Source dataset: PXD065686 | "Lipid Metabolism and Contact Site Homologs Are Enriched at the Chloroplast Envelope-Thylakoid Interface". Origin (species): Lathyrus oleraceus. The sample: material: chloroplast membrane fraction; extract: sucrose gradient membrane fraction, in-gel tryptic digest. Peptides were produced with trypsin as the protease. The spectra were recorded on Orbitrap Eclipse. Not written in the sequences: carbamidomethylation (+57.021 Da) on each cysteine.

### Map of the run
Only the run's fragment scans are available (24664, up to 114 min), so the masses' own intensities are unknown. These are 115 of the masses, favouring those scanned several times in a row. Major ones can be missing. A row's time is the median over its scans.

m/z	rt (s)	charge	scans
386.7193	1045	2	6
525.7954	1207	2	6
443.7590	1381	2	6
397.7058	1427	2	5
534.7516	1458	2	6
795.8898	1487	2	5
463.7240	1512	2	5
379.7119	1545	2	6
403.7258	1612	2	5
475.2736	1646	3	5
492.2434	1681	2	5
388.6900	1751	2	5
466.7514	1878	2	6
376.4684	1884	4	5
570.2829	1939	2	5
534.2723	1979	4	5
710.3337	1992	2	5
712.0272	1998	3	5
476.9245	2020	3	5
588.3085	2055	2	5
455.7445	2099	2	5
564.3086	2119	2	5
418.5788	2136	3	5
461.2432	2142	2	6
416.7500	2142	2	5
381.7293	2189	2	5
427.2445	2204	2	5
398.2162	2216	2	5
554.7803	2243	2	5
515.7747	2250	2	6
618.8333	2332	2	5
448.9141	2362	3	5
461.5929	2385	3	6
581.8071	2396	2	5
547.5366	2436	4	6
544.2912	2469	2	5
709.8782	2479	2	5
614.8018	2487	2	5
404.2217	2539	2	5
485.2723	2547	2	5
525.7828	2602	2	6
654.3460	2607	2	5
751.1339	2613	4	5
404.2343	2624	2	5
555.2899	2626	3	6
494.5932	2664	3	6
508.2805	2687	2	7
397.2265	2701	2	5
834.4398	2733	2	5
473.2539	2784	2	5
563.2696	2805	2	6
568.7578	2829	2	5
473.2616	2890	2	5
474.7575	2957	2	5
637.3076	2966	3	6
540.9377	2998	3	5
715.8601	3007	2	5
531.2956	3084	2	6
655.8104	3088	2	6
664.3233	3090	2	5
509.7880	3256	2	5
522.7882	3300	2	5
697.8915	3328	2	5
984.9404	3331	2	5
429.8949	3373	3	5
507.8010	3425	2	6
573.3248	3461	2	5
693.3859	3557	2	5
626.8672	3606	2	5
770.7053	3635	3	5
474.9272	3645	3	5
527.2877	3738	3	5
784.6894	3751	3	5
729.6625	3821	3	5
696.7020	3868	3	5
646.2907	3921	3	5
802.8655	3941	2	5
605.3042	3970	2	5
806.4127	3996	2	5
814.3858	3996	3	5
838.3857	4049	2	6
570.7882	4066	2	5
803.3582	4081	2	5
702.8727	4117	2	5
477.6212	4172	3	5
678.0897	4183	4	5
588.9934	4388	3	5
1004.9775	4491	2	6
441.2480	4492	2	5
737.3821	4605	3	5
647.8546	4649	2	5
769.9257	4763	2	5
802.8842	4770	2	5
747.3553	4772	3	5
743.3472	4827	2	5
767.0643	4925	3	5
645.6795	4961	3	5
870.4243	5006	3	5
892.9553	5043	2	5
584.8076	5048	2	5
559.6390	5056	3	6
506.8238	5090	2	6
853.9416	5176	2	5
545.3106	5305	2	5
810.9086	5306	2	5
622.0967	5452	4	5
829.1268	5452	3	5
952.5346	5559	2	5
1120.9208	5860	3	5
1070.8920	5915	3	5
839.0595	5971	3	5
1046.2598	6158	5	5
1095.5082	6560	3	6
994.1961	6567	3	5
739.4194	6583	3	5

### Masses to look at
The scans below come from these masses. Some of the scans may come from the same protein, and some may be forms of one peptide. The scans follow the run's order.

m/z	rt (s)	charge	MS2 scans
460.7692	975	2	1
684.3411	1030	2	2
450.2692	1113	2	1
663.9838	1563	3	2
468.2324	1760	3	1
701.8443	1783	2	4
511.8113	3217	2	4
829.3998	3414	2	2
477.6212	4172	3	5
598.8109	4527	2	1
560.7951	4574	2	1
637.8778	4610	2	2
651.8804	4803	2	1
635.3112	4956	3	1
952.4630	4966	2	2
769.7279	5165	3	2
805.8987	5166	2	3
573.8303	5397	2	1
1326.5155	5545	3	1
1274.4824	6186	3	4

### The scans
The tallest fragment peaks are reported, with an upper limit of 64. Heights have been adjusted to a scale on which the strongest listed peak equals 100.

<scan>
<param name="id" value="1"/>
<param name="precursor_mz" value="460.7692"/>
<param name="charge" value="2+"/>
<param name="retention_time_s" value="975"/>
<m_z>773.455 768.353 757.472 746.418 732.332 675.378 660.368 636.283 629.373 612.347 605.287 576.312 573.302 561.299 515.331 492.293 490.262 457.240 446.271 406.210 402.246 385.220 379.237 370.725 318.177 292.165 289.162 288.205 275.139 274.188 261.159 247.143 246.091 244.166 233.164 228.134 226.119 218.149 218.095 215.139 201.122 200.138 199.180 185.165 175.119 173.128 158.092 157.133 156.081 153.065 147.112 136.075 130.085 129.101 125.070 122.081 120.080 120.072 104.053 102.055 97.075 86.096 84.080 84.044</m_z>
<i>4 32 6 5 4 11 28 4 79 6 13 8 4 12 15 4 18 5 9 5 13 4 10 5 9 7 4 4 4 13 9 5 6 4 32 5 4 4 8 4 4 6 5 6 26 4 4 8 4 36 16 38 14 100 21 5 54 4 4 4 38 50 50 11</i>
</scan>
Rank 1: YKNIINR (prob. 0.90)
Peak annotations: 629.373 = y5 | 86.096 = immonium L/I | 84.080 = immonium K-NH3 | 136.075 = immonium Y | 175.119 = y1 | 515.331 = y4 | 402.246 = y3 | 379.237 = y6++ | 292.165 = b2 | 612.347 = y5-NH3 | 757.472 = y6 | 406.210 = b3 | 370.725 = y6-NH3++ | 746.418 = b6 | 275.139 = b2-NH3 | 289.162 = y2 | 158.092 = y1-NH3 | 385.220 = y3-NH3

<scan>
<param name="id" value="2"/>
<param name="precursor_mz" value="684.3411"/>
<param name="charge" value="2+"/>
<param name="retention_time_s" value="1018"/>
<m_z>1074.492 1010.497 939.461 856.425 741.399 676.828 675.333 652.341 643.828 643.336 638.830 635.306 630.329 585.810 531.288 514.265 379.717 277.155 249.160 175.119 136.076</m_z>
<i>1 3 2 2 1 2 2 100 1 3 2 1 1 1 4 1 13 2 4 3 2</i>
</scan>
Rank 1: YLAM[+15.9949]N[+0.9840]ARPTASR (prob. 0.90)
From: Protein RETICULATA-RELATED 1, chloroplastic (KIW84_056920, A0A9D5ALS9)
Peak annotations: 652.341 = prec-CH4SO++ | 379.717 = y7++ | 249.160 = a2 | 531.288 = y5 | 175.119 = y1 | 675.333 = prec-H2O++ | 136.076 = immonium Y | 277.155 = b2 | 856.425 = y8-NH3 | 741.399 = y7-NH3 | 1074.492 = y10-NH3 | 514.265 = y5-NH3

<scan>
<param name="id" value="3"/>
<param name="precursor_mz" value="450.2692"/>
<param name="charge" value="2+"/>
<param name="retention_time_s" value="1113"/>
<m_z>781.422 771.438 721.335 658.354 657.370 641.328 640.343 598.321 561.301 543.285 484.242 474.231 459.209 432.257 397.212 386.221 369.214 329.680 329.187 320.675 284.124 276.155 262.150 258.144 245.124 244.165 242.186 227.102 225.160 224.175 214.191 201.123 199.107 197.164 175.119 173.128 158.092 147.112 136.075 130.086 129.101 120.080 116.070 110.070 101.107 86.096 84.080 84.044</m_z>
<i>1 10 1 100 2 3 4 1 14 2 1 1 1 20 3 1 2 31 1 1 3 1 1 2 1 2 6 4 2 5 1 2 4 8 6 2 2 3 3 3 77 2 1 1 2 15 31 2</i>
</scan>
Rank 1: KLPQ[+0.9840]GLSR (prob. 0.99)
From: Protein RETICULATA-RELATED 1, chloroplastic (KIW84_056920, A0A9D5ALS9)
Peak annotations: 658.354 = y6 | 84.080 = immonium K-NH3 | 329.680 = y6++ | 432.257 = y4 | 86.096 = immonium L/I | 561.301 = y5 | 771.438 = y7 | 175.119 = y1 | 242.186 = b2 | 224.175 = b2-H2O | 199.107 = internal PQ[+0.9840]-CO | 227.102 = internal PQ[+0.9840] | 640.343 = y6-H2O | 641.328 = y6-NH3 | 397.212 = internal LPQ[+0.9840]G | 284.124 = internal PQ[+0.9840]G | 173.128 = internal LS-CO | 258.144 = internal GLS | 225.160 = b2-NH3 | 201.123 = internal LS | 101.107 = a1 | 158.092 = y1-NH3 | 543.285 = y5-H2O | 214.191 = a2 | 245.124 = y2-NH3 | 262.150 = y2 | 386.221 = y7++ | 320.675 = y6-H2O++ | 484.242 = internal PQ[+0.9840]GLS

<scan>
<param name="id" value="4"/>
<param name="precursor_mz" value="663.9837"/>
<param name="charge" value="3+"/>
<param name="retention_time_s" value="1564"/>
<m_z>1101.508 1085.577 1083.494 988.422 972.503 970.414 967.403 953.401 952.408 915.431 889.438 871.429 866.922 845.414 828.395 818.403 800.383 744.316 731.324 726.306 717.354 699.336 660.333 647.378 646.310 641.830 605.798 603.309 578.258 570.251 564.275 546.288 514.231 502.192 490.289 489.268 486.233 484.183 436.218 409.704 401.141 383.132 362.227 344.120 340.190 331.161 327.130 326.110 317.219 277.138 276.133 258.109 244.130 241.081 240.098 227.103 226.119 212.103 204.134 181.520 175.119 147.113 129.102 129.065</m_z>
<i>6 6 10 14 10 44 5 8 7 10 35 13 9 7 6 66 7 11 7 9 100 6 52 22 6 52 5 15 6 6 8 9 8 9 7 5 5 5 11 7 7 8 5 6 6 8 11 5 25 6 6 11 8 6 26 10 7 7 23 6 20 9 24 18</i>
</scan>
Rank 1: EQSN[+0.9840]KSSPELATGGGGGDIGK (prob. 0.95)
From: Protein RETICULATA-RELATED 1, chloroplastic (KIW84_056920, A0A9D5ALS9)
Peak annotations: 717.354 = y9 | 818.403 = y10 | 660.333 = y8 | 970.414 = b9-H2O | 889.438 = y11 | 240.098 = b2-H2O | 317.219 = y3 | 129.102 = y1-H2O | 204.134 = y2 | 603.309 = y7 | 988.422 = b9 | 871.429 = y11-H2O | 258.109 = b2 | 327.130 = b3-H2O | 436.218 = y11-H2O++ | 744.316 = b7-H2O | 1083.494 = b10-H2O | 227.103 = internal PE | 147.113 = y1 | 866.922 = y19++ | 546.288 = y6 | 244.130 = internal N[+0.9840]K | 331.161 = internal SN[+0.9840]K | 409.704 = y10++ | 800.383 = y10-H2O | 340.190 = internal PEL | 578.258 = b11-NH3++ | 699.336 = y9-H2O | 570.251 = b5-H2O | 241.081 = b2-NH3 | 1101.508 = b10 | 489.268 = y5

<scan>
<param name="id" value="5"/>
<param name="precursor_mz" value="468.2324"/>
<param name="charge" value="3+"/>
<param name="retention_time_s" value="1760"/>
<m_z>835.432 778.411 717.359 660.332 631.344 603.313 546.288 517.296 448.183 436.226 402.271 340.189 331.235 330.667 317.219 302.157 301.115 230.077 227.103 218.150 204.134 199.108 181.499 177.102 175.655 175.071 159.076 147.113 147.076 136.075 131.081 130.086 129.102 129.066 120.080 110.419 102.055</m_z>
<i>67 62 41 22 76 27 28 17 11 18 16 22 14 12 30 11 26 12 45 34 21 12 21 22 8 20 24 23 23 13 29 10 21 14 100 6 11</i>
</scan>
Relative to scan 4, this peptide measures about 587.25 Da lighter. The peaks in common include that scan's y1, y2, y3, y6, y7, y8 and y9.
Rank 1: SSPELATGGGGGDIGK (prob. 0.99)
From: Protein RETICULATA-RELATED 1, chloroplastic (KIW84_056920, A0A9D5ALS9)
Peak annotations: 717.359 = y9 | 317.219 = y3 | 546.288 = y6 | 603.313 = y7 | 147.076 = a2 | 147.113 = y1 | 340.189 = internal PEL | 660.332 = y8 | 204.134 = y2 | 129.102 = y1-H2O | 175.071 = b2 | 330.667 = y8++ | 230.077 = internal GGD | 302.157 = y7++ | 102.055 = immonium E | 130.086 = y1-NH3
Probable second peptide in the scan: TGFNDAIAK, 2+, precursor 468.74. Ions: 159.076 = b2 | 218.150 = y2 | 331.235 = y3 | 402.271 = y4 | 517.296 = y5 | 631.344 = y6 | 778.411 = y7 | 835.432 = y8

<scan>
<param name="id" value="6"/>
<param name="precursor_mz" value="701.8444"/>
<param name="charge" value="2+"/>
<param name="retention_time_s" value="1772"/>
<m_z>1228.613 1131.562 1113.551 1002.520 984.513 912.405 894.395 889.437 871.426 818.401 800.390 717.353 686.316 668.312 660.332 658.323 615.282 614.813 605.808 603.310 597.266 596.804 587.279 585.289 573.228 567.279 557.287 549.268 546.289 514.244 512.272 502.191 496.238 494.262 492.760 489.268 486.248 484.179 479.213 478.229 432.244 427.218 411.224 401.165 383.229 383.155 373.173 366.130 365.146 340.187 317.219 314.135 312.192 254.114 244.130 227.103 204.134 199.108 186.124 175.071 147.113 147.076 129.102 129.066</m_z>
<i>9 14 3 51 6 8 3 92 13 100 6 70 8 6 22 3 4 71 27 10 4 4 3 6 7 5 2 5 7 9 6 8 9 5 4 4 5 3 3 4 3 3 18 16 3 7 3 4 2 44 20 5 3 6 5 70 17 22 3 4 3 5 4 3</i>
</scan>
Same neutral mass as scan 5, at another charge and at about the same time. The peaks in common include scan 5's b2, y1, y2, y3, y6, y7, y8 and y9.
Rank 1: SSPELATGGGGGDIGK (prob. 0.99)
From: Protein RETICULATA-RELATED 1, chloroplastic (KIW84_056920, A0A9D5ALS9)
Peak annotations: 818.401 = y10 | 889.437 = y11 | 614.813 = y14++ | 227.103 = internal PE | 717.353 = y9 | 1002.520 = y12 | 340.187 = internal PEL | 605.808 = y14-H2O++ | 660.332 = y8 | 199.108 = internal PE-CO | 317.219 = y3 | 411.224 = internal PELA | 204.134 = y2 | 401.165 = b4 | 1131.562 = y13 | 871.426 = y11-H2O | 603.310 = y7 | 1228.613 = y14 | 496.238 = b5-H2O | 383.155 = b4-H2O | 546.289 = y6 | 984.513 = y12-H2O | 512.272 = internal PELAT | 585.289 = b6 | 254.114 = b3-H2O | 314.135 = internal SPE | 244.130 = a3 | 567.279 = b6-H2O | 147.076 = a2 | 489.268 = y5 | 129.102 = y1-H2O | 492.760 = y12-H2O++ | 175.071 = b2 | 1113.551 = y13-H2O | 432.244 = y4 | 658.323 = y15++ | 147.113 = y1 | 186.124 = y2-H2O | 427.218 = internal SPEL | 373.173 = a4

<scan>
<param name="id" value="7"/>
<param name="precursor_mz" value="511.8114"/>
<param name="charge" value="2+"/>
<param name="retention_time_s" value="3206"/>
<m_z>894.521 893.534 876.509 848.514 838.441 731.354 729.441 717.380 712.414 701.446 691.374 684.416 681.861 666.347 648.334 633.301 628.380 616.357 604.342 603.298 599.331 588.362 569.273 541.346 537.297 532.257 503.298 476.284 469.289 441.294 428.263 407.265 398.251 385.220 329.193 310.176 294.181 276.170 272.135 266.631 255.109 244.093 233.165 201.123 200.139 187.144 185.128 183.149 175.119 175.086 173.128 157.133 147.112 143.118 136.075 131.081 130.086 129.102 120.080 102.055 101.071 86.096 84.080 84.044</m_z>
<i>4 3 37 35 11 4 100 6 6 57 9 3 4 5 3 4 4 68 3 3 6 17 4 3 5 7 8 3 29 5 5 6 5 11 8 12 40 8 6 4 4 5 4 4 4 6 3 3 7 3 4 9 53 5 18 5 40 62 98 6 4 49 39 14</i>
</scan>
Rank 1: RIQAFLFK (prob. 0.99)
From: Protein RETICULATA-RELATED 1, chloroplastic (KIW84_056920, A0A9D5ALS9)
Peak annotations: 729.441 = b6 | 120.080 = immonium F | 616.357 = b5 | 129.102 = y1-H2O | 701.446 = a6 | 147.112 = y1 | 86.096 = immonium L/I | 130.086 = y1-NH3 | 294.181 = y2 | 84.080 = immonium K-NH3 | 876.509 = b7 | 848.514 = a7 | 469.289 = b4 | 588.362 = a5 | 84.044 = immonium Q-NH3 | 503.298 = prec-NH3++ | 276.170 = y2-H2O | 407.265 = y3 | 712.414 = b6-NH3 | 599.331 = b5-NH3 | 398.251 = b3 | 441.294 = a4 | 101.071 = immonium Q
Probable second peptide in the scan: ALFSQITSR, 2+, precursor 511.79. Ions: 175.119 = y1 | 185.128 = b2 | 476.284 = y4 | 604.342 = y5 | 691.374 = y6 | 838.441 = y7

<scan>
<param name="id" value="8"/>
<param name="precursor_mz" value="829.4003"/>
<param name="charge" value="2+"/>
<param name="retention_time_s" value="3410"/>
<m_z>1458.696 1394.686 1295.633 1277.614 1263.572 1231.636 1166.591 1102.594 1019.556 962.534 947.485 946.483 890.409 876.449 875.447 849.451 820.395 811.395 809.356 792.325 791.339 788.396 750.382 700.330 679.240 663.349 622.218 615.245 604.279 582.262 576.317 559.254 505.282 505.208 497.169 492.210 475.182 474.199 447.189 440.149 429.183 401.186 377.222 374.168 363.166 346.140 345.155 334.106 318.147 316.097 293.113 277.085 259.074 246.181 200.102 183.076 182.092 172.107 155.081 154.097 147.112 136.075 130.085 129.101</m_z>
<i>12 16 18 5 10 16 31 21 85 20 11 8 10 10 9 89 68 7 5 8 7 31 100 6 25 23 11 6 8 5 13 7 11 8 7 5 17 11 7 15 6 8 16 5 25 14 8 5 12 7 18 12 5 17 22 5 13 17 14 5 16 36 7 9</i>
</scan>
Rank 1: QAYEM[+15.9949]GLVSSAQMVK (prob. 0.99)
From: Protein RETICULATA-RELATED 1, chloroplastic (KIW84_056920, A0A9D5ALS9)
Peak annotations: 750.382 = y7 | 849.451 = y8 | 1019.556 = y10 | 820.395 = prec-H2O++ | 136.075 = immonium Y | 1166.591 = y11 | 363.166 = b3 | 679.240 = b6-NH3 | 663.349 = y6 | 200.102 = b2 | 1102.594 = y11-CH4SO | 962.534 = y9 | 1295.633 = y12 | 293.113 = internal YE | 172.107 = a2 | 475.182 = b4-NH3 | 246.181 = y2 | 147.112 = y1 | 1231.636 = y12-CH4SO | 377.222 = y3 | 440.149 = internal YEM[+15.9949] | 346.140 = b3-NH3 | 182.092 = b2-H2O | 576.317 = y5 | 1458.696 = y13 | 318.147 = internal M[+15.9949]GL | 277.085 = internal EM[+15.9949] | 622.218 = b5-NH3 | 474.199 = b4-H2O | 505.282 = y4 | 890.409 = b8-H2O | 1263.572 = b12-H2O | 129.101 = y1-H2O | 792.325 = b7-NH3 | 345.155 = b3-H2O | 130.085 = y1-NH3 | 316.097 = internal EM[+15.9949]G-H2O | 447.189 = internal EM[+15.9949]GL | 791.339 = b7-H2O | 497.169 = internal YEM[+15.9949]G | 374.168 = internal SSAQ | 334.106 = internal EM[+15.9949]G | 183.076 = b2-NH3 | 1277.614 = y12-H2O | 492.210 = b4 | 259.074 = internal EM[+15.9949]-H2O | 809.356 = b7

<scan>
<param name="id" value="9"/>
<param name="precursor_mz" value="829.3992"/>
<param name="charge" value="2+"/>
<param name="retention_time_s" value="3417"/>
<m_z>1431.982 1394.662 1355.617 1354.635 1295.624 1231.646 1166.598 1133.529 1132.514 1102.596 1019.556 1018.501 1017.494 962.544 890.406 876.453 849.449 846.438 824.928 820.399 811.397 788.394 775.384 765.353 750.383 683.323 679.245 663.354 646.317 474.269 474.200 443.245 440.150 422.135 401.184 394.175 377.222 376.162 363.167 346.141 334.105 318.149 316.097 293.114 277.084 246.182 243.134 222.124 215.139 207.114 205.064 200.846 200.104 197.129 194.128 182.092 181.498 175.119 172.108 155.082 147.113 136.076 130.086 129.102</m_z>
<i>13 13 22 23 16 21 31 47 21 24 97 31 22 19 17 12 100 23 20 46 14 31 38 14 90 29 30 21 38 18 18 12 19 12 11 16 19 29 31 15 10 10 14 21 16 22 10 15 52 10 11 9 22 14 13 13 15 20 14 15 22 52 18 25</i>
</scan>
Same precursor as scan 8 and at about the same time. Shared peaks include that scan's y3, y6, y7, y8, y9, y10, y11 and y12.
Rank 1: QAYEM[+15.9949]GLVSSAQMVK (prob. 0.99)
From: Protein RETICULATA-RELATED 1, chloroplastic (KIW84_056920, A0A9D5ALS9)
Peak annotations: 849.449 = y8 | 1019.556 = y10 | 750.383 = y7 | 136.076 = immonium Y | 820.399 = prec-H2O++ | 646.317 = y6-NH3 | 1166.598 = y11 | 363.167 = b3 | 679.245 = b6-NH3 | 129.102 = y1-H2O | 1102.596 = y11-CH4SO | 246.182 = y2 | 200.104 = b2 | 147.113 = y1 | 663.354 = y6 | 293.114 = internal YE | 440.150 = internal YEM[+15.9949] | 377.222 = y3 | 962.544 = y9 | 130.086 = y1-NH3 | 474.200 = b4-H2O | 890.406 = b8-H2O | 277.084 = internal EM[+15.9949] | 1295.624 = y12 | 346.141 = b3-NH3 | 172.108 = a2 | 316.097 = internal EM[+15.9949]G-H2O | 182.092 = b2-H2O | 205.064 = internal M[+15.9949]G | 334.105 = internal EM[+15.9949]G | 318.149 = internal M[+15.9949]GL

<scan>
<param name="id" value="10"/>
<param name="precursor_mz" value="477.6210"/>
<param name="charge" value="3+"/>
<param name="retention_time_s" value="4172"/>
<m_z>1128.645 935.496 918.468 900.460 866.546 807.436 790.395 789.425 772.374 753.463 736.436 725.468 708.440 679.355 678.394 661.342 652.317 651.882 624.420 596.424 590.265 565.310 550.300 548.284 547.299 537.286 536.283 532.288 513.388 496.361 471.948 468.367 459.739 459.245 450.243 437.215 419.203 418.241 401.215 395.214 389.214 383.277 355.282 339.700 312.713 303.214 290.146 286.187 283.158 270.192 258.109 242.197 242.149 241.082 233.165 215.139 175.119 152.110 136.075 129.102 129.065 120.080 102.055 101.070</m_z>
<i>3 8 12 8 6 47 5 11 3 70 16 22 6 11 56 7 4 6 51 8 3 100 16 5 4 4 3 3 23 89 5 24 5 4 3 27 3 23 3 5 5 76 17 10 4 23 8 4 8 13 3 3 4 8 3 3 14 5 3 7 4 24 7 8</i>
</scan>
Rank 1: RIILQELFDRK (prob. 0.99)
From: Protein RETICULATA-RELATED 1, chloroplastic (KIW84_056920, A0A9D5ALS9)
Peak annotations: 565.310 = y4 | 496.361 = b4 | 383.277 = b3 | 753.463 = b6 | 678.394 = y5 | 624.420 = b5 | 807.436 = y6 | 120.080 = immonium F | 468.367 = a4 | 418.241 = y3 | 303.214 = y2 | 725.468 = a6 | 355.282 = a3 | 736.436 = b6-NH3 | 270.192 = b2 | 918.468 = y7-NH3 | 789.425 = y6-H2O | 339.700 = y5++ | 101.070 = immonium Q | 283.158 = y4++ | 935.496 = y7 | 596.424 = a5 | 102.055 = immonium E | 129.102 = y1-H2O | 866.546 = b7 | 459.739 = y7-NH3++ | 471.948 = prec-NH3+++ | 395.214 = y6-H2O++ | 548.284 = y4-NH3 | 152.110 = y2++ | 547.299 = y4-H2O | 459.245 = y7-H2O++ | 312.713 = b5++ | 286.187 = y2-NH3 | 242.149 = internal LQ | 242.197 = a2 | 258.109 = internal QE | 419.203 = internal FDR | 401.215 = y3-NH3 | 1128.645 = b9 | 532.288 = internal LFDR

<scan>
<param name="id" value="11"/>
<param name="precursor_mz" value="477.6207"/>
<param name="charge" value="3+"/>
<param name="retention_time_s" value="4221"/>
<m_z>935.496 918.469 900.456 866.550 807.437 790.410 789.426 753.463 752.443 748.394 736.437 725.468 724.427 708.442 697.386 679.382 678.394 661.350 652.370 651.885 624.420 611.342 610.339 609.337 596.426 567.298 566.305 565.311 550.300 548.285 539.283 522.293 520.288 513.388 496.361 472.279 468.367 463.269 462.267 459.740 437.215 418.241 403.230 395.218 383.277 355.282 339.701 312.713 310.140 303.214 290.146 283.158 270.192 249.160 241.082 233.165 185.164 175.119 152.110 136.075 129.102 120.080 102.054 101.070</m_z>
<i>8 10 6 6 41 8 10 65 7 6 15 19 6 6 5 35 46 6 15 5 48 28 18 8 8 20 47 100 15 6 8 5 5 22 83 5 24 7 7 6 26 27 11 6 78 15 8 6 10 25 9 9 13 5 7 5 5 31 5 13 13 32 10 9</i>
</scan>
The same precursor as scan 10. Recurring here: scan 10's y2++, y3, y4, y4++, y5, y5++, y6 and y7.
Rank 1: RIILQELFDRK (prob. 0.99)
From: Protein RETICULATA-RELATED 1, chloroplastic (KIW84_056920, A0A9D5ALS9)
Peak annotations: 565.311 = y4 | 496.361 = b4 | 383.277 = b3 | 753.463 = b6 | 624.420 = b5 | 678.394 = y5 | 807.437 = y6 | 120.080 = immonium F | 418.241 = y3 | 303.214 = y2 | 468.367 = a4 | 725.468 = a6 | 355.282 = a3 | 736.437 = b6-NH3 | 270.192 = b2 | 129.102 = y1-H2O | 789.426 = y6-H2O | 918.469 = y7-NH3 | 102.054 = immonium E | 101.070 = immonium Q | 283.158 = y4++ | 596.426 = a5 | 790.410 = y6-NH3 | 935.496 = y7 | 339.701 = y5++ | 866.550 = b7 | 459.740 = y7-NH3++ | 312.713 = b5++ | 395.218 = y6-H2O++ | 548.285 = y4-NH3 | 152.110 = y2++

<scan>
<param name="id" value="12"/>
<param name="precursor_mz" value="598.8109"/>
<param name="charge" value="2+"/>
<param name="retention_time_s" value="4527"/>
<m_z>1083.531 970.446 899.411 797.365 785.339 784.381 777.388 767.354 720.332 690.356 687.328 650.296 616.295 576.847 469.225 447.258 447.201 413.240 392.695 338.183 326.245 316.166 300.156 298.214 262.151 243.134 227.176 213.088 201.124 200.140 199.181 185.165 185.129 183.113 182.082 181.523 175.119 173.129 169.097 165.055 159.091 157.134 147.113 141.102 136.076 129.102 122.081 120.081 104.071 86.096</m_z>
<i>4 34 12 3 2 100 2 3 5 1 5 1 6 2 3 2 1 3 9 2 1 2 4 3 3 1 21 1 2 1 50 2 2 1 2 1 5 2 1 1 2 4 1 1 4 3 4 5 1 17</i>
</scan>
Rank 1: LLADPAFMYR (prob. 0.99)
From: Protein RETICULATA-RELATED 1, chloroplastic (KIW84_056920, A0A9D5ALS9)
Peak annotations: 784.381 = y6 | 199.181 = a2 | 970.446 = y8 | 227.176 = b2 | 86.096 = immonium L/I | 899.411 = y7 | 392.695 = y6++ | 616.295 = y4 | 687.328 = y5 | 175.119 = y1 | 120.081 = immonium F | 300.156 = internal LAD | 157.134 = internal LA-CO | 1083.531 = y9 | 136.076 = immonium Y | 767.354 = y6-NH3 | 413.240 = b4 | 469.225 = y3 | 298.214 = b3 | 338.183 = y2 | 316.166 = internal PAF | 185.129 = internal LA | 213.088 = internal DP | 169.097 = internal PA | 141.102 = internal PA-CO

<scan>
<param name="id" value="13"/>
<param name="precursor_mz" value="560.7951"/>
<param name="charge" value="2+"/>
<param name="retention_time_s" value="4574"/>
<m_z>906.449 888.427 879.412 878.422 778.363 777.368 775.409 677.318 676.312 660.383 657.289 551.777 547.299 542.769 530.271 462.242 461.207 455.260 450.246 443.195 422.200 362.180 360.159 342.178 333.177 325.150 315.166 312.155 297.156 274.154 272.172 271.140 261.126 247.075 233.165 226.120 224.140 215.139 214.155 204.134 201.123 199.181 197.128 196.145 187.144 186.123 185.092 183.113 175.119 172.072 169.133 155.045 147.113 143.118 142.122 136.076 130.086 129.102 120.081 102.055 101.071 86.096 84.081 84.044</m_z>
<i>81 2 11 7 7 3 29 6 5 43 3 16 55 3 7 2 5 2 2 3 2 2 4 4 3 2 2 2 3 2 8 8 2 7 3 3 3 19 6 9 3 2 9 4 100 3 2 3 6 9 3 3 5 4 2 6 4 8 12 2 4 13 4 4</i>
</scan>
Rank 1: TIMDLPAGFR (prob. 0.99)
From: Protein RETICULATA-RELATED 1, chloroplastic (KIW84_056920, A0A9D5ALS9)
Peak annotations: 187.144 = a2 | 906.449 = y8 | 547.299 = y5 | 660.383 = y6 | 775.409 = y7 | 215.139 = b2 | 86.096 = immonium L/I | 120.081 = immonium F | 197.128 = b2-H2O | 530.271 = y5-NH3 | 247.075 = internal MD | 175.119 = y1 | 461.207 = b4 | 360.159 = internal IMD | 226.120 = internal PAG | 443.195 = b4-H2O | 450.246 = y4 | 362.180 = y3-NH3 | 274.154 = y5++

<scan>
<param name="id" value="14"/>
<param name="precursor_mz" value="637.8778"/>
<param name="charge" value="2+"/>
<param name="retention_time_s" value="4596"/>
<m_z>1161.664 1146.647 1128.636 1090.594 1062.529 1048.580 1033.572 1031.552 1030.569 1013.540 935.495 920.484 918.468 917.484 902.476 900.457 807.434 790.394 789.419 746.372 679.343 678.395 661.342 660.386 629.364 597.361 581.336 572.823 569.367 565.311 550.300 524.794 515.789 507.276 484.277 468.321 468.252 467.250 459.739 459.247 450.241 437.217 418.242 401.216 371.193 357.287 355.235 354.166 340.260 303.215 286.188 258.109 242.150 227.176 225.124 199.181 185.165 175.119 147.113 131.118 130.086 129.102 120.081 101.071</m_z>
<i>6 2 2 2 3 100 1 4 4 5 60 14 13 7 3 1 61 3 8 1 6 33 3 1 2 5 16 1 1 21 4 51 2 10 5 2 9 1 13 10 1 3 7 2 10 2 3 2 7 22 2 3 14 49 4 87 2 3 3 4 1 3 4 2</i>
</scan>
Relative to scan 11, this peptide measures about 156.10 Da lighter. The peaks in common include scan 11's y2, y3, y4, y5, y6 and y7. Shifted by that mass: scan 11's b3 to 227.176 (b2 here), b4 to 340.260 (b3 here), b5 to 468.321 (b4 here), b6 to 597.361 (b5 here).
Rank 1: IILQELFDRK (prob. 0.99)
From: Protein RETICULATA-RELATED 1, chloroplastic (KIW84_056920, A0A9D5ALS9)
Peak annotations: 1048.580 = y8 | 199.181 = a2 | 807.434 = y6 | 935.495 = y7 | 524.794 = y8++ | 227.176 = b2 | 678.395 = y5 | 303.215 = y2 | 565.311 = y4 | 581.336 = y9++ | 242.150 = internal LQ | 459.739 = y7-NH3++ | 918.468 = y7-NH3 | 459.247 = y7-H2O++ | 371.193 = internal LQE | 468.252 = y7++ | 789.419 = y6-H2O | 917.484 = y7-H2O | 340.260 = b3 | 418.242 = y3 | 1161.664 = y9 | 484.277 = internal ILQE | 597.361 = b5 | 1031.552 = y8-NH3 | 120.081 = immonium F | 1030.569 = y8-H2O | 129.102 = y1-H2O | 355.235 = internal ILQ | 258.109 = internal QE | 147.113 = y1 | 468.321 = b4 | 286.188 = y2-NH3 | 515.789 = y8-H2O++ | 101.071 = immonium Q | 401.216 = y3-NH3 | 1128.636 = b9 | 629.364 = prec-NH3++ | 572.823 = y9-NH3++ | 130.086 = y1-NH3 | 569.367 = a5 | 660.386 = y5-H2O

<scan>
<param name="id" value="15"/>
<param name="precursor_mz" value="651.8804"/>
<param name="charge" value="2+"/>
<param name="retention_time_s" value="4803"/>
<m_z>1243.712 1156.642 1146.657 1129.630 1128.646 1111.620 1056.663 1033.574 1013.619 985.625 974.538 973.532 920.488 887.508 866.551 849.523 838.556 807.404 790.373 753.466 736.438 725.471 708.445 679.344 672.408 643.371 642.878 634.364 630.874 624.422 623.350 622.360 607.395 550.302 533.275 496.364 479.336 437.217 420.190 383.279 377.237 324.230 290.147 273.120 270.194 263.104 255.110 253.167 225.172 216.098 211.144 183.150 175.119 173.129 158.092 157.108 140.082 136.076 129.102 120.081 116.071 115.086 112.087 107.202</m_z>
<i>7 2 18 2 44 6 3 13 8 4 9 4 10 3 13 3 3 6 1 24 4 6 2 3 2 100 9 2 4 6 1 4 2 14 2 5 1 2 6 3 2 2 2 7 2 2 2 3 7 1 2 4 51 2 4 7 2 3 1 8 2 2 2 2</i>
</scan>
Against scan 11, this peptide measures about 128.09 Da lighter. Shared peaks include scan 11's b2, b3, b4, b5, b6 and b7. Moved by the same mass: that scan's y2 to 175.119 (y1 here), y3 to 290.147 (y2 here), y4 to 437.217 (y3 here), y5 to 550.302 (y4 here), y6 to 679.344 (y5 here).
Rank 1: RIILQELFDR (prob. 0.99)
From: Protein RETICULATA-RELATED 1, chloroplastic (KIW84_056920, A0A9D5ALS9)
Peak annotations: 643.371 = prec-NH3++ | 175.119 = y1 | 1128.646 = b9 | 753.466 = b6 | 1146.657 = y9 | 550.302 = y4 | 1033.574 = y8 | 866.551 = b7 | 920.488 = y7 | 642.878 = prec-H2O++ | 120.081 = immonium F | 1013.619 = b8 | 157.108 = y1-H2O | 273.120 = y2-NH3 | 624.422 = b5 | 420.190 = y3-NH3 | 725.471 = a6 | 1111.620 = b9-NH3 | 807.404 = y6 | 496.364 = b4 | 736.438 = b6-NH3 | 158.092 = y1-NH3 | 985.625 = a8 | 679.344 = y5 | 383.279 = b3 | 838.556 = a7 | 253.167 = b2-NH3 | 849.523 = b7-NH3 | 112.087 = immonium R-NH3 | 290.147 = y2 | 1129.630 = y9-NH3 | 437.217 = y3 | 270.194 = b2 | 377.237 = b6++ | 533.275 = y4-NH3 | 263.104 = internal FD | 607.395 = b5-NH3 | 479.336 = b4-NH3 | 790.373 = y6-NH3

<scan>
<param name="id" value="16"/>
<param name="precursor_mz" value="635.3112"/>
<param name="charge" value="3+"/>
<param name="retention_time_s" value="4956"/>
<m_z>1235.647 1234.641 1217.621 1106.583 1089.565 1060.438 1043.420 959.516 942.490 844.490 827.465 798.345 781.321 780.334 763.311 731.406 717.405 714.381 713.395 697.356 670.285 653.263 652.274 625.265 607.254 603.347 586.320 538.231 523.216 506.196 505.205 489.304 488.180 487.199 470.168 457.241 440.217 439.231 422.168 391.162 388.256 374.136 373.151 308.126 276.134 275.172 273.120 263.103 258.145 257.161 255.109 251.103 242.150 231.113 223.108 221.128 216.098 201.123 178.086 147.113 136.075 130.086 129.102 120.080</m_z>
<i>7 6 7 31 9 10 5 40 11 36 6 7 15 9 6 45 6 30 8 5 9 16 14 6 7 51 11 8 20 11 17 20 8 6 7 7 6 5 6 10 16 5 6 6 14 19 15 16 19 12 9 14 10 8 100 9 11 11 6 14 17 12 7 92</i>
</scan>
Rank 1: SYGNTFQFDLQNTLQK (prob. 0.99)
From: Protein RETICULATA-RELATED 1, chloroplastic (KIW84_056920, A0A9D5ALS9)
Peak annotations: 223.108 = a2 | 120.080 = immonium F | 603.347 = y5 | 731.406 = y6 | 959.516 = y8 | 844.490 = y7 | 1106.583 = y9 | 714.381 = y6-NH3 | 523.216 = b5 | 489.304 = y4 | 258.145 = y2-NH3 | 275.172 = y2 | 505.205 = b5-H2O | 136.075 = immonium Y | 653.263 = b6-NH3 | 263.103 = internal FD | 388.256 = y3 | 273.120 = internal GNT | 781.321 = b7-NH3 | 147.113 = y1 | 276.134 = internal FQ | 652.274 = b6-H2O | 251.103 = b2 | 130.086 = y1-NH3 | 257.161 = y2-H2O | 586.320 = y5-NH3 | 942.490 = y8-NH3 | 216.098 = internal NT | 242.150 = internal LQ | 391.162 = internal QFD | 1060.438 = b9 | 670.285 = b6 | 1089.565 = y9-NH3 | 255.109 = internal GNT-H2O | 780.334 = b7-H2O | 713.395 = y6-H2O | 538.231 = internal FQFD | 457.241 = internal LQNT | 129.102 = y1-H2O | 798.345 = b7 | 1217.621 = y10-NH3 | 1235.647 = y10 M+1 | 422.168 = b4 | 1234.641 = y10 | 827.465 = y7-NH3 | 308.126 = b3 | 1043.420 = b9-NH3

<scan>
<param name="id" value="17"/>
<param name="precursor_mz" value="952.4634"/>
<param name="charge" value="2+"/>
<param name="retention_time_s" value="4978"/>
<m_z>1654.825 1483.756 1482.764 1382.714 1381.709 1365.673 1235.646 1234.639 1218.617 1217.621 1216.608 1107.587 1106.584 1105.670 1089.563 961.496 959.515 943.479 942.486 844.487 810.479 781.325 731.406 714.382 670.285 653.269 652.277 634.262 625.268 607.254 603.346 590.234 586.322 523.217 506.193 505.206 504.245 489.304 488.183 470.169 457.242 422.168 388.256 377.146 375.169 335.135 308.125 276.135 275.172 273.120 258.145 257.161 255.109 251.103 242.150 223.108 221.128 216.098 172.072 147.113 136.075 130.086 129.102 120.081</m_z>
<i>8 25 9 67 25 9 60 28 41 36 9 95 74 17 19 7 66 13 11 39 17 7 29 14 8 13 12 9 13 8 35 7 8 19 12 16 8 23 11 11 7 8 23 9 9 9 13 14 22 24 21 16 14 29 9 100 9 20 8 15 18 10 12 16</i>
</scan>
The same neutral mass as scan 16, in a different charge state and at about the same time. Shared peaks include scan 16's y3, y4, y5, y6, y7, y8, y9 and y10.
Rank 1: SYGNTFQFDLQNTLQK (prob. 0.99)
From: Protein RETICULATA-RELATED 1, chloroplastic (KIW84_056920, A0A9D5ALS9)
Peak annotations: 223.108 = a2 | 1107.587 = y9 M+1 | 1106.584 = y9 | 959.515 = y8 | 1218.617 = y10-NH3 M+1 | 844.487 = y7 | 1217.621 = y10-NH3 | 603.346 = y5 | 731.406 = y6 | 251.103 = b2 | 1234.639 = y10 | 1381.709 = y11 | 273.120 = internal GNT | 388.256 = y3 | 489.304 = y4 | 275.172 = y2 | 258.145 = y2-NH3 | 216.098 = internal NT | 523.217 = b5 | 1089.563 = y9-NH3 | 136.075 = immonium Y | 505.206 = b5-H2O | 120.081 = immonium F | 257.161 = y2-H2O | 147.113 = y1 | 714.382 = y6-NH3 | 276.135 = internal FQ | 255.109 = internal GNT-H2O | 308.125 = b3 | 652.277 = b6-H2O | 129.102 = y1-H2O | 506.193 = b5-NH3 | 942.486 = y8-NH3 | 130.086 = y1-NH3 | 242.150 = internal LQ | 335.135 = internal YGN | 1482.764 = y12 | 422.168 = b4 | 172.072 = internal GN | 586.322 = y5-NH3 | 504.245 = internal QFDL | 670.285 = b6 | 457.242 = internal LQNT

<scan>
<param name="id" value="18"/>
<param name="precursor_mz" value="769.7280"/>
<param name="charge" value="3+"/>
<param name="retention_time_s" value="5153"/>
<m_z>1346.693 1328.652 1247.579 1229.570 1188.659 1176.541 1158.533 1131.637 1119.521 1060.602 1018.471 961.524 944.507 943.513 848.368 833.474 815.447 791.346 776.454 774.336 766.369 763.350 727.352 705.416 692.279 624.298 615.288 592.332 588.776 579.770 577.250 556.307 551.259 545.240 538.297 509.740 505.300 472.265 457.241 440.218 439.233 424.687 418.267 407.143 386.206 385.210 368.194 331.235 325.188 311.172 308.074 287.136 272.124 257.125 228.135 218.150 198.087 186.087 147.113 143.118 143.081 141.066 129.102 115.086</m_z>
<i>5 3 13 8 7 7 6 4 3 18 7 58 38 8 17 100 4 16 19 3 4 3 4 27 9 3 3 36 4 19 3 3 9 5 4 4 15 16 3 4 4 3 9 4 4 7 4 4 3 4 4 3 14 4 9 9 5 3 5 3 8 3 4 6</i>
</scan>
Rank 1: AAELCM[+15.9949]VGLGTGAVQGALSSSLAK (prob. 0.99)
From: Protein RETICULATA-RELATED 1, chloroplastic (KIW84_056920, A0A9D5ALS9)
Peak annotations: 833.474 = y9 | 961.524 = y10 | 944.507 = y10-NH3 | 592.332 = y6 | 705.416 = y7 | 776.454 = y8 | 1060.602 = y11 | 848.368 = b8 | 472.265 = y10-H2O++ | 791.346 = b7 | 505.300 = y5 | 272.124 = b3 | 1247.579 = b13 | 692.279 = b6 | 418.267 = y4 | 228.135 = internal VQ | 218.150 = y2 | 1229.570 = b13-H2O | 143.081 = b2 | 385.210 = b4 | 1176.541 = b12 | 1188.659 = y13 | 1018.471 = b10 | 1158.533 = b12-H2O | 115.086 = a2 | 147.113 = y1 | 545.240 = b5 | 331.235 = y3 | 257.125 = internal QGA | 129.102 = y1-H2O | 407.143 = internal CM[+15.9949]V | 1131.637 = y12 | 308.074 = internal CM[+15.9949] | 763.350 = a7 | 287.136 = internal GTGA | 186.087 = internal QG | 1119.521 = b11

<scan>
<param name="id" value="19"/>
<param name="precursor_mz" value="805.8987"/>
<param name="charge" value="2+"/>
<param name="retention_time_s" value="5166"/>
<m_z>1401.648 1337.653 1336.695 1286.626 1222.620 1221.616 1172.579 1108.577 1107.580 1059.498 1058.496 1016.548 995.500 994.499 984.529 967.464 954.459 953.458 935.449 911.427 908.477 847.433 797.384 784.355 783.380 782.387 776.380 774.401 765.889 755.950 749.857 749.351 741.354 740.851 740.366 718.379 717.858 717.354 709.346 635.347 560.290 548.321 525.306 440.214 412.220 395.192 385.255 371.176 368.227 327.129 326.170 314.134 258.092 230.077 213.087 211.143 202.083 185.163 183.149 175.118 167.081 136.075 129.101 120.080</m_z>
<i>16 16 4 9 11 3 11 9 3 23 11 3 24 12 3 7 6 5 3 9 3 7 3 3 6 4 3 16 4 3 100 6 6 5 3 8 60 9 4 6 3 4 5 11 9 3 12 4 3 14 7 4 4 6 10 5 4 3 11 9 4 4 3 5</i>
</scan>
Rank 1: LPN[+0.9840]NIFEM[+15.9949]SYPLR (prob. 0.50); or LPNN[+0.9840]IFEM[+15.9949]SYPLR (prob. 0.50)
Too few site-determining ions to place the modification firmly.
From: Protein RETICULATA-RELATED 1, chloroplastic (KIW84_056920, A0A9D5ALS9)
Peak annotations for the first candidate: 994.499 = y8-CH4SO | 385.255 = y3 | 1058.496 = y8 | 440.214 = b4 | 183.149 = a2 | 911.427 = y7 | 717.354 = y12-CH4SO++ | 412.220 = a4 | 175.118 = y1 | 326.170 = b3 | 847.433 = y7-CH4SO | 635.347 = y5 | 749.351 = y12++ | 120.080 = immonium F | 211.143 = b2 | 548.321 = y4 | 782.387 = y6 | 136.075 = immonium Y | 1107.580 = y9-CH4SO | 797.384 = prec-NH3++ | 1221.616 = y10-CH4SO | 368.227 = y3-NH3

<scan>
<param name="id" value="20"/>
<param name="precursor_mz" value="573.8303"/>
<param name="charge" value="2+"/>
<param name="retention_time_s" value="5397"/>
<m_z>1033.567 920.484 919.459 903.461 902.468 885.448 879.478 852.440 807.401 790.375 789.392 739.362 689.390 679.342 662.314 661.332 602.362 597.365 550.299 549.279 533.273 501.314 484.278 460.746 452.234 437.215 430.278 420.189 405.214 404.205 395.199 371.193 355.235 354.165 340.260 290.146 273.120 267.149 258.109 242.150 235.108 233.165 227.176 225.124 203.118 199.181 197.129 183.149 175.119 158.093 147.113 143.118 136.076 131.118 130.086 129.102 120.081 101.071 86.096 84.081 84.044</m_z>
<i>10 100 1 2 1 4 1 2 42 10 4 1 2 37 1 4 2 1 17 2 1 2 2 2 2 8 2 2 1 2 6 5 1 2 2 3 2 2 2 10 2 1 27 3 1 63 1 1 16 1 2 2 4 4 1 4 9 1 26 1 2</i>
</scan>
Compared with scan 14, the neutral mass is about 128.10 Da lighter. Shared peaks include that scan's b2, b3 and b5. Moved by the same mass: that scan's y2 to 175.119 (y1 here), y3 to 290.146 (y2 here), y4 to 437.215 (y3 here), y5 to 550.299 (y4 here), y6 to 679.342 (y5 here).
Rank 1: IILQELFDR (prob. 0.99)
From: Protein RETICULATA-RELATED 1, chloroplastic (KIW84_056920, A0A9D5ALS9)
Peak annotations: 920.484 = y7 | 199.181 = a2 | 807.401 = y6 | 679.342 = y5 | 227.176 = b2 | 86.096 = immonium L/I | 550.299 = y4 | 175.119 = y1 | 1033.567 = y8 | 242.150 = internal LQ | 790.375 = y6-NH3 | 120.081 = immonium F | 437.215 = y3 | 395.199 = y6-H2O++ | 371.193 = internal LQE | 661.332 = y5-H2O | 789.392 = y6-H2O | 290.146 = y2 | 484.278 = internal ILQE | 460.746 = y7++ | 340.260 = b3 | 903.461 = y7-NH3 | 258.109 = internal QE | 420.189 = y3-NH3 | 84.044 = immonium E-H2O | 273.120 = y2-NH3 | 404.205 = y6++ | 452.234 = y7-NH3++ | 158.093 = y1-NH3 | 902.468 = y7-H2O | 355.235 = internal ILQ | 101.071 = immonium Q | 662.314 = y5-NH3 | 597.365 = b5 | 533.273 = y4-NH3

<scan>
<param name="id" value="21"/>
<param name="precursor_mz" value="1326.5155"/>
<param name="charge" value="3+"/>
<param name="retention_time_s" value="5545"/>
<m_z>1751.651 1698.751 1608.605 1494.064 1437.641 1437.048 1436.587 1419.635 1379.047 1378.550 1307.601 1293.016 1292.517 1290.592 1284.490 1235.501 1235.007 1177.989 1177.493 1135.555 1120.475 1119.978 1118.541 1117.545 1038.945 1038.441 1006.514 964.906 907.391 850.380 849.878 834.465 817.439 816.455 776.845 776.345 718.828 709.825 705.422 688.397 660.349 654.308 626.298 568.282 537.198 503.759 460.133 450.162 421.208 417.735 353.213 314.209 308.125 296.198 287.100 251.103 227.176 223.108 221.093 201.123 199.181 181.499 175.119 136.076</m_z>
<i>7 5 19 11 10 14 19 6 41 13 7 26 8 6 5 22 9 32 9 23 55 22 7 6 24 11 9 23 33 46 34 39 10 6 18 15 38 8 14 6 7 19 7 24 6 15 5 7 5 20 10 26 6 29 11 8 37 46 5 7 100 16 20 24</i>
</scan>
Rank 1: IISYGGGDGGDDDGDDDDYFDDFDEGDEGDEGGLFRR (prob. 0.99)
From: Protein RETICULATA-RELATED 1, chloroplastic (KIW84_056920, A0A9D5ALS9)
Peak annotations: 199.181 = a2 | 1120.475 = y19++ M+1 | 223.108 = internal SY-CO | 850.380 = y15++ M+1 | 1379.047 = y24++ M+1 | 834.465 = y7 | 718.828 = y13++ | 227.176 = b2 | 849.878 = y15++ | 907.391 = y16++ | 296.198 = b3-H2O | 314.209 = b3 | 136.076 = immonium Y | 1038.945 = y18++ M+1 | 568.282 = y10++ | 1135.555 = y10 | 964.906 = y17++ | 1235.501 = y21++ M+1 | 1119.978 = y19++ | 175.119 = y1 | 417.735 = y7++ | 654.308 = y12++ | 776.845 = y14++ M+1 | 503.759 = y9++ | 776.345 = y14++ | 705.422 = y6 | 1378.550 = y24++ | 287.100 = internal GGGD | 1038.441 = y18++ | 817.439 = y7-NH3 | 353.213 = y6++ | 1177.493 = y20++ | 1235.007 = y21++ | 1006.514 = y9 | 1292.517 = y22++ | 709.825 = y13-H2O++ | 251.103 = internal SY | 201.123 = internal IS | 1118.541 = y10-NH3 | 1307.601 = y12 | 308.125 = internal SYG | 1117.545 = y10-H2O | 816.455 = y7-H2O | 688.397 = y6-NH3 | 1290.592 = y12-NH3 | 1419.635 = y13-NH3 | 221.093 = internal YG | 421.208 = internal ISYG | 1698.751 = y15

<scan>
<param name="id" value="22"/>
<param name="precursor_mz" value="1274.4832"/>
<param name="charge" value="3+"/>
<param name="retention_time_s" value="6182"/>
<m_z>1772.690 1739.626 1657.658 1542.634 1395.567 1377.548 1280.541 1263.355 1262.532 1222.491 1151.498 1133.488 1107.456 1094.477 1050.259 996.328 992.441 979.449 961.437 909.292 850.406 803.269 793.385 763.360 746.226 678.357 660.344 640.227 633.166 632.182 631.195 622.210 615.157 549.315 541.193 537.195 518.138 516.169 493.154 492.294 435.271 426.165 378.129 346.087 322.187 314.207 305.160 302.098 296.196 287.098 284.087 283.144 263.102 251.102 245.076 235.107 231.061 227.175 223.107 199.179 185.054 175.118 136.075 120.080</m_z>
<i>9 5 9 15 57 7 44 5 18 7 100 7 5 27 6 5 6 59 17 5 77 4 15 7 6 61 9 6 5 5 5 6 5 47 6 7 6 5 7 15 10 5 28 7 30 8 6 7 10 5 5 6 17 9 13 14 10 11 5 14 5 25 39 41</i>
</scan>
Against scan 21, this peptide measures about 156.10 Da lighter. The peaks in common include scan 21's b2, b3 and y1. Shifted by that mass: that scan's y6 to 549.315 (y5 here), y7 to 678.357 (y6 here), y9 to 850.406 (y8 here), y10 to 979.449 (y9 here), y12 to 1151.498 (y11 here).
Rank 1: IISYGGGDGGDDDGDDDDYFDDFDEGDEGDEGGLFR (prob. 0.99)
From: Protein RETICULATA-RELATED 1, chloroplastic (KIW84_056920, A0A9D5ALS9)
Peak annotations: 1151.498 = y11 | 850.406 = y8 | 678.357 = y6 | 979.449 = y9 | 1395.567 = y13 | 549.315 = y5 | 1280.541 = y12 | 120.080 = immonium F | 136.075 = immonium Y | 322.187 = y2 | 378.129 = internal FDD | 1094.477 = y10 | 175.118 = y1 | 1262.532 = y12-H2O | 961.437 = y9-H2O | 263.102 = internal FD | 793.385 = y7 | 1542.634 = y14 | 492.294 = y4 | 235.107 = internal FD-CO | 199.179 = a2 | 245.076 = internal DE | 227.175 = b2 | 296.196 = b3-H2O | 231.061 = internal DD | 435.271 = y3 | 1657.658 = y15 | 251.102 = internal SY | 660.344 = y6-H2O | 1772.690 = y16 | 314.207 = b3 | 493.154 = internal DDFD | 1133.488 = y11-H2O | 1377.548 = y13-H2O | 346.087 = internal DDD | 302.098 = internal DEG | 1222.491 = b13 | 763.360 = b8 | 541.193 = internal DDYF | 305.160 = y2-NH3 | 992.441 = b11 | 426.165 = internal DYF | 284.087 = internal DEG-H2O | 1107.456 = b12 | 287.098 = internal GGGD | 1739.626 = b18 | 223.107 = internal SY-CO

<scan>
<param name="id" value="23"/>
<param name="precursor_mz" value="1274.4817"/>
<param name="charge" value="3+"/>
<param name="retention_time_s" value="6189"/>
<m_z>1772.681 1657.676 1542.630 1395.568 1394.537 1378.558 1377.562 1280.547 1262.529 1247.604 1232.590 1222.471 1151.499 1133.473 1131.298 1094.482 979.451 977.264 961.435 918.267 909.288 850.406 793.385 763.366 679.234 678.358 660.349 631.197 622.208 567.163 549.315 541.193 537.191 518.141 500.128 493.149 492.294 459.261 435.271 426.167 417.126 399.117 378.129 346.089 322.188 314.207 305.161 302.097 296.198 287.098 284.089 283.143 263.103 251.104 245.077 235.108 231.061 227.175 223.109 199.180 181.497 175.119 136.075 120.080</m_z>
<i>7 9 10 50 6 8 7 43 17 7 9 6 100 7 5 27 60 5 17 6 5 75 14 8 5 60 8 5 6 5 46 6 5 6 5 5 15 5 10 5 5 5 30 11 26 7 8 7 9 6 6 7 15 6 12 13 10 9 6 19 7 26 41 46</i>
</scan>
Same precursor as scan 22 and at about the same time. Recurring here: that scan's y9, y10, y11, y12, y13, y14, y15 and y16.
Rank 1: IISYGGGDGGDDDGDDDDYFDDFDEGDEGDEGGLFR (prob. 0.99)
From: Protein RETICULATA-RELATED 1, chloroplastic (KIW84_056920, A0A9D5ALS9)
Peak annotations: 1151.499 = y11 | 850.406 = y8 | 979.451 = y9 | 678.358 = y6 | 1395.568 = y13 | 549.315 = y5 | 120.080 = immonium F | 1280.547 = y12 | 136.075 = immonium Y | 378.129 = internal FDD | 1094.482 = y10 | 175.119 = y1 | 322.188 = y2 | 199.180 = a2 | 1262.529 = y12-H2O | 961.435 = y9-H2O | 263.103 = internal FD | 492.294 = y4 | 793.385 = y7 | 235.108 = internal FD-CO | 245.077 = internal DE | 346.089 = internal DDD | 1542.630 = y14 | 231.061 = internal DD | 435.271 = y3 | 296.198 = b3-H2O | 227.175 = b2 | 1657.676 = y15 | 763.366 = b8 | 660.349 = y6-H2O | 1378.558 = y13-NH3 | 305.161 = y2-NH3 | 1133.473 = y11-H2O | 302.097 = internal DEG | 1377.562 = y13-H2O | 1772.681 = y16 | 314.207 = b3 | 287.098 = internal GGGD | 1222.471 = b13 | 223.109 = internal SY-CO | 284.089 = internal DEG-H2O | 541.193 = internal DDYF | 251.104 = internal SY | 1394.537 = b15 | 417.126 = internal DEGD | 459.261 = b4-H2O | 426.167 = internal DYF

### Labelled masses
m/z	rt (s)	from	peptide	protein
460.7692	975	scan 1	YKNIINR	-
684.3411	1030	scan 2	YLAM[+15.9949]N[+0.9840]ARPTASR	Protein RETICULATA-RELATED 1, chloroplastic (A0A9D5ALS9)
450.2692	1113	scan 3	KLPQ[+0.9840]GLSR	Protein RETICULATA-RELATED 1, chloroplastic (A0A9D5ALS9)
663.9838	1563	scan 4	EQSN[+0.9840]KSSPELATGGGGGDIGK	Protein RETICULATA-RELATED 1, chloroplastic (A0A9D5ALS9)
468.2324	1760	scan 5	SSPELATGGGGGDIGK	Protein RETICULATA-RELATED 1, chloroplastic (A0A9D5ALS9)
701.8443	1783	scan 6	SSPELATGGGGGDIGK	Protein RETICULATA-RELATED 1, chloroplastic (A0A9D5ALS9)
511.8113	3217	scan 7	RIQAFLFK	Protein RETICULATA-RELATED 1, chloroplastic (A0A9D5ALS9)
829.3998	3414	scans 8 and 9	QAYEM[+15.9949]GLVSSAQMVK	Protein RETICULATA-RELATED 1, chloroplastic (A0A9D5ALS9)
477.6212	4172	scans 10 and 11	RIILQELFDRK	Protein RETICULATA-RELATED 1, chloroplastic (A0A9D5ALS9)
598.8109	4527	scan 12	LLADPAFMYR	Protein RETICULATA-RELATED 1, chloroplastic (A0A9D5ALS9)
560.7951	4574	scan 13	TIMDLPAGFR	Protein RETICULATA-RELATED 1, chloroplastic (A0A9D5ALS9)
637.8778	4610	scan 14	IILQELFDRK	Protein RETICULATA-RELATED 1, chloroplastic (A0A9D5ALS9)
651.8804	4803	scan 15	RIILQELFDR	Protein RETICULATA-RELATED 1, chloroplastic (A0A9D5ALS9)
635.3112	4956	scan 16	SYGNTFQFDLQNTLQK	Protein RETICULATA-RELATED 1, chloroplastic (A0A9D5ALS9)
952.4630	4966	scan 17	SYGNTFQFDLQNTLQK	Protein RETICULATA-RELATED 1, chloroplastic (A0A9D5ALS9)
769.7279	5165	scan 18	AAELCM[+15.9949]VGLGTGAVQGALSSSLAK	Protein RETICULATA-RELATED 1, chloroplastic (A0A9D5ALS9)
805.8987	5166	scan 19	LPN[+0.9840]NIFEM[+15.9949]SYPLR (site uncertain)	Protein RETICULATA-RELATED 1, chloroplastic (A0A9D5ALS9)
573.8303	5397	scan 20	IILQELFDR	Protein RETICULATA-RELATED 1, chloroplastic (A0A9D5ALS9)
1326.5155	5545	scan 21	IISYGGGDGGDDDGDDDDYFDDFDEGDEGDEGGLFRR	Protein RETICULATA-RELATED 1, chloroplastic (A0A9D5ALS9)
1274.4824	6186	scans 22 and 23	IISYGGGDGGDDDGDDDDYFDDFDEGDEGDEGGLFR	Protein RETICULATA-RELATED 1, chloroplastic (A0A9D5ALS9)

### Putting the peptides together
- Scans 2, 3, 4, 5, 6, 7, 8, 9, 10, 11, 12, 13, 14, 15, 16, 17, 18, 19, 20, 21, 22 and 23: 17 peptides of Protein RETICULATA-RELATED 1, chloroplastic (KIW84_056920, A0A9D5ALS9). These scans cover residues 108-176, 188-224, 229-236, 242-251, 305-333 and 340-371 of its 526 residues.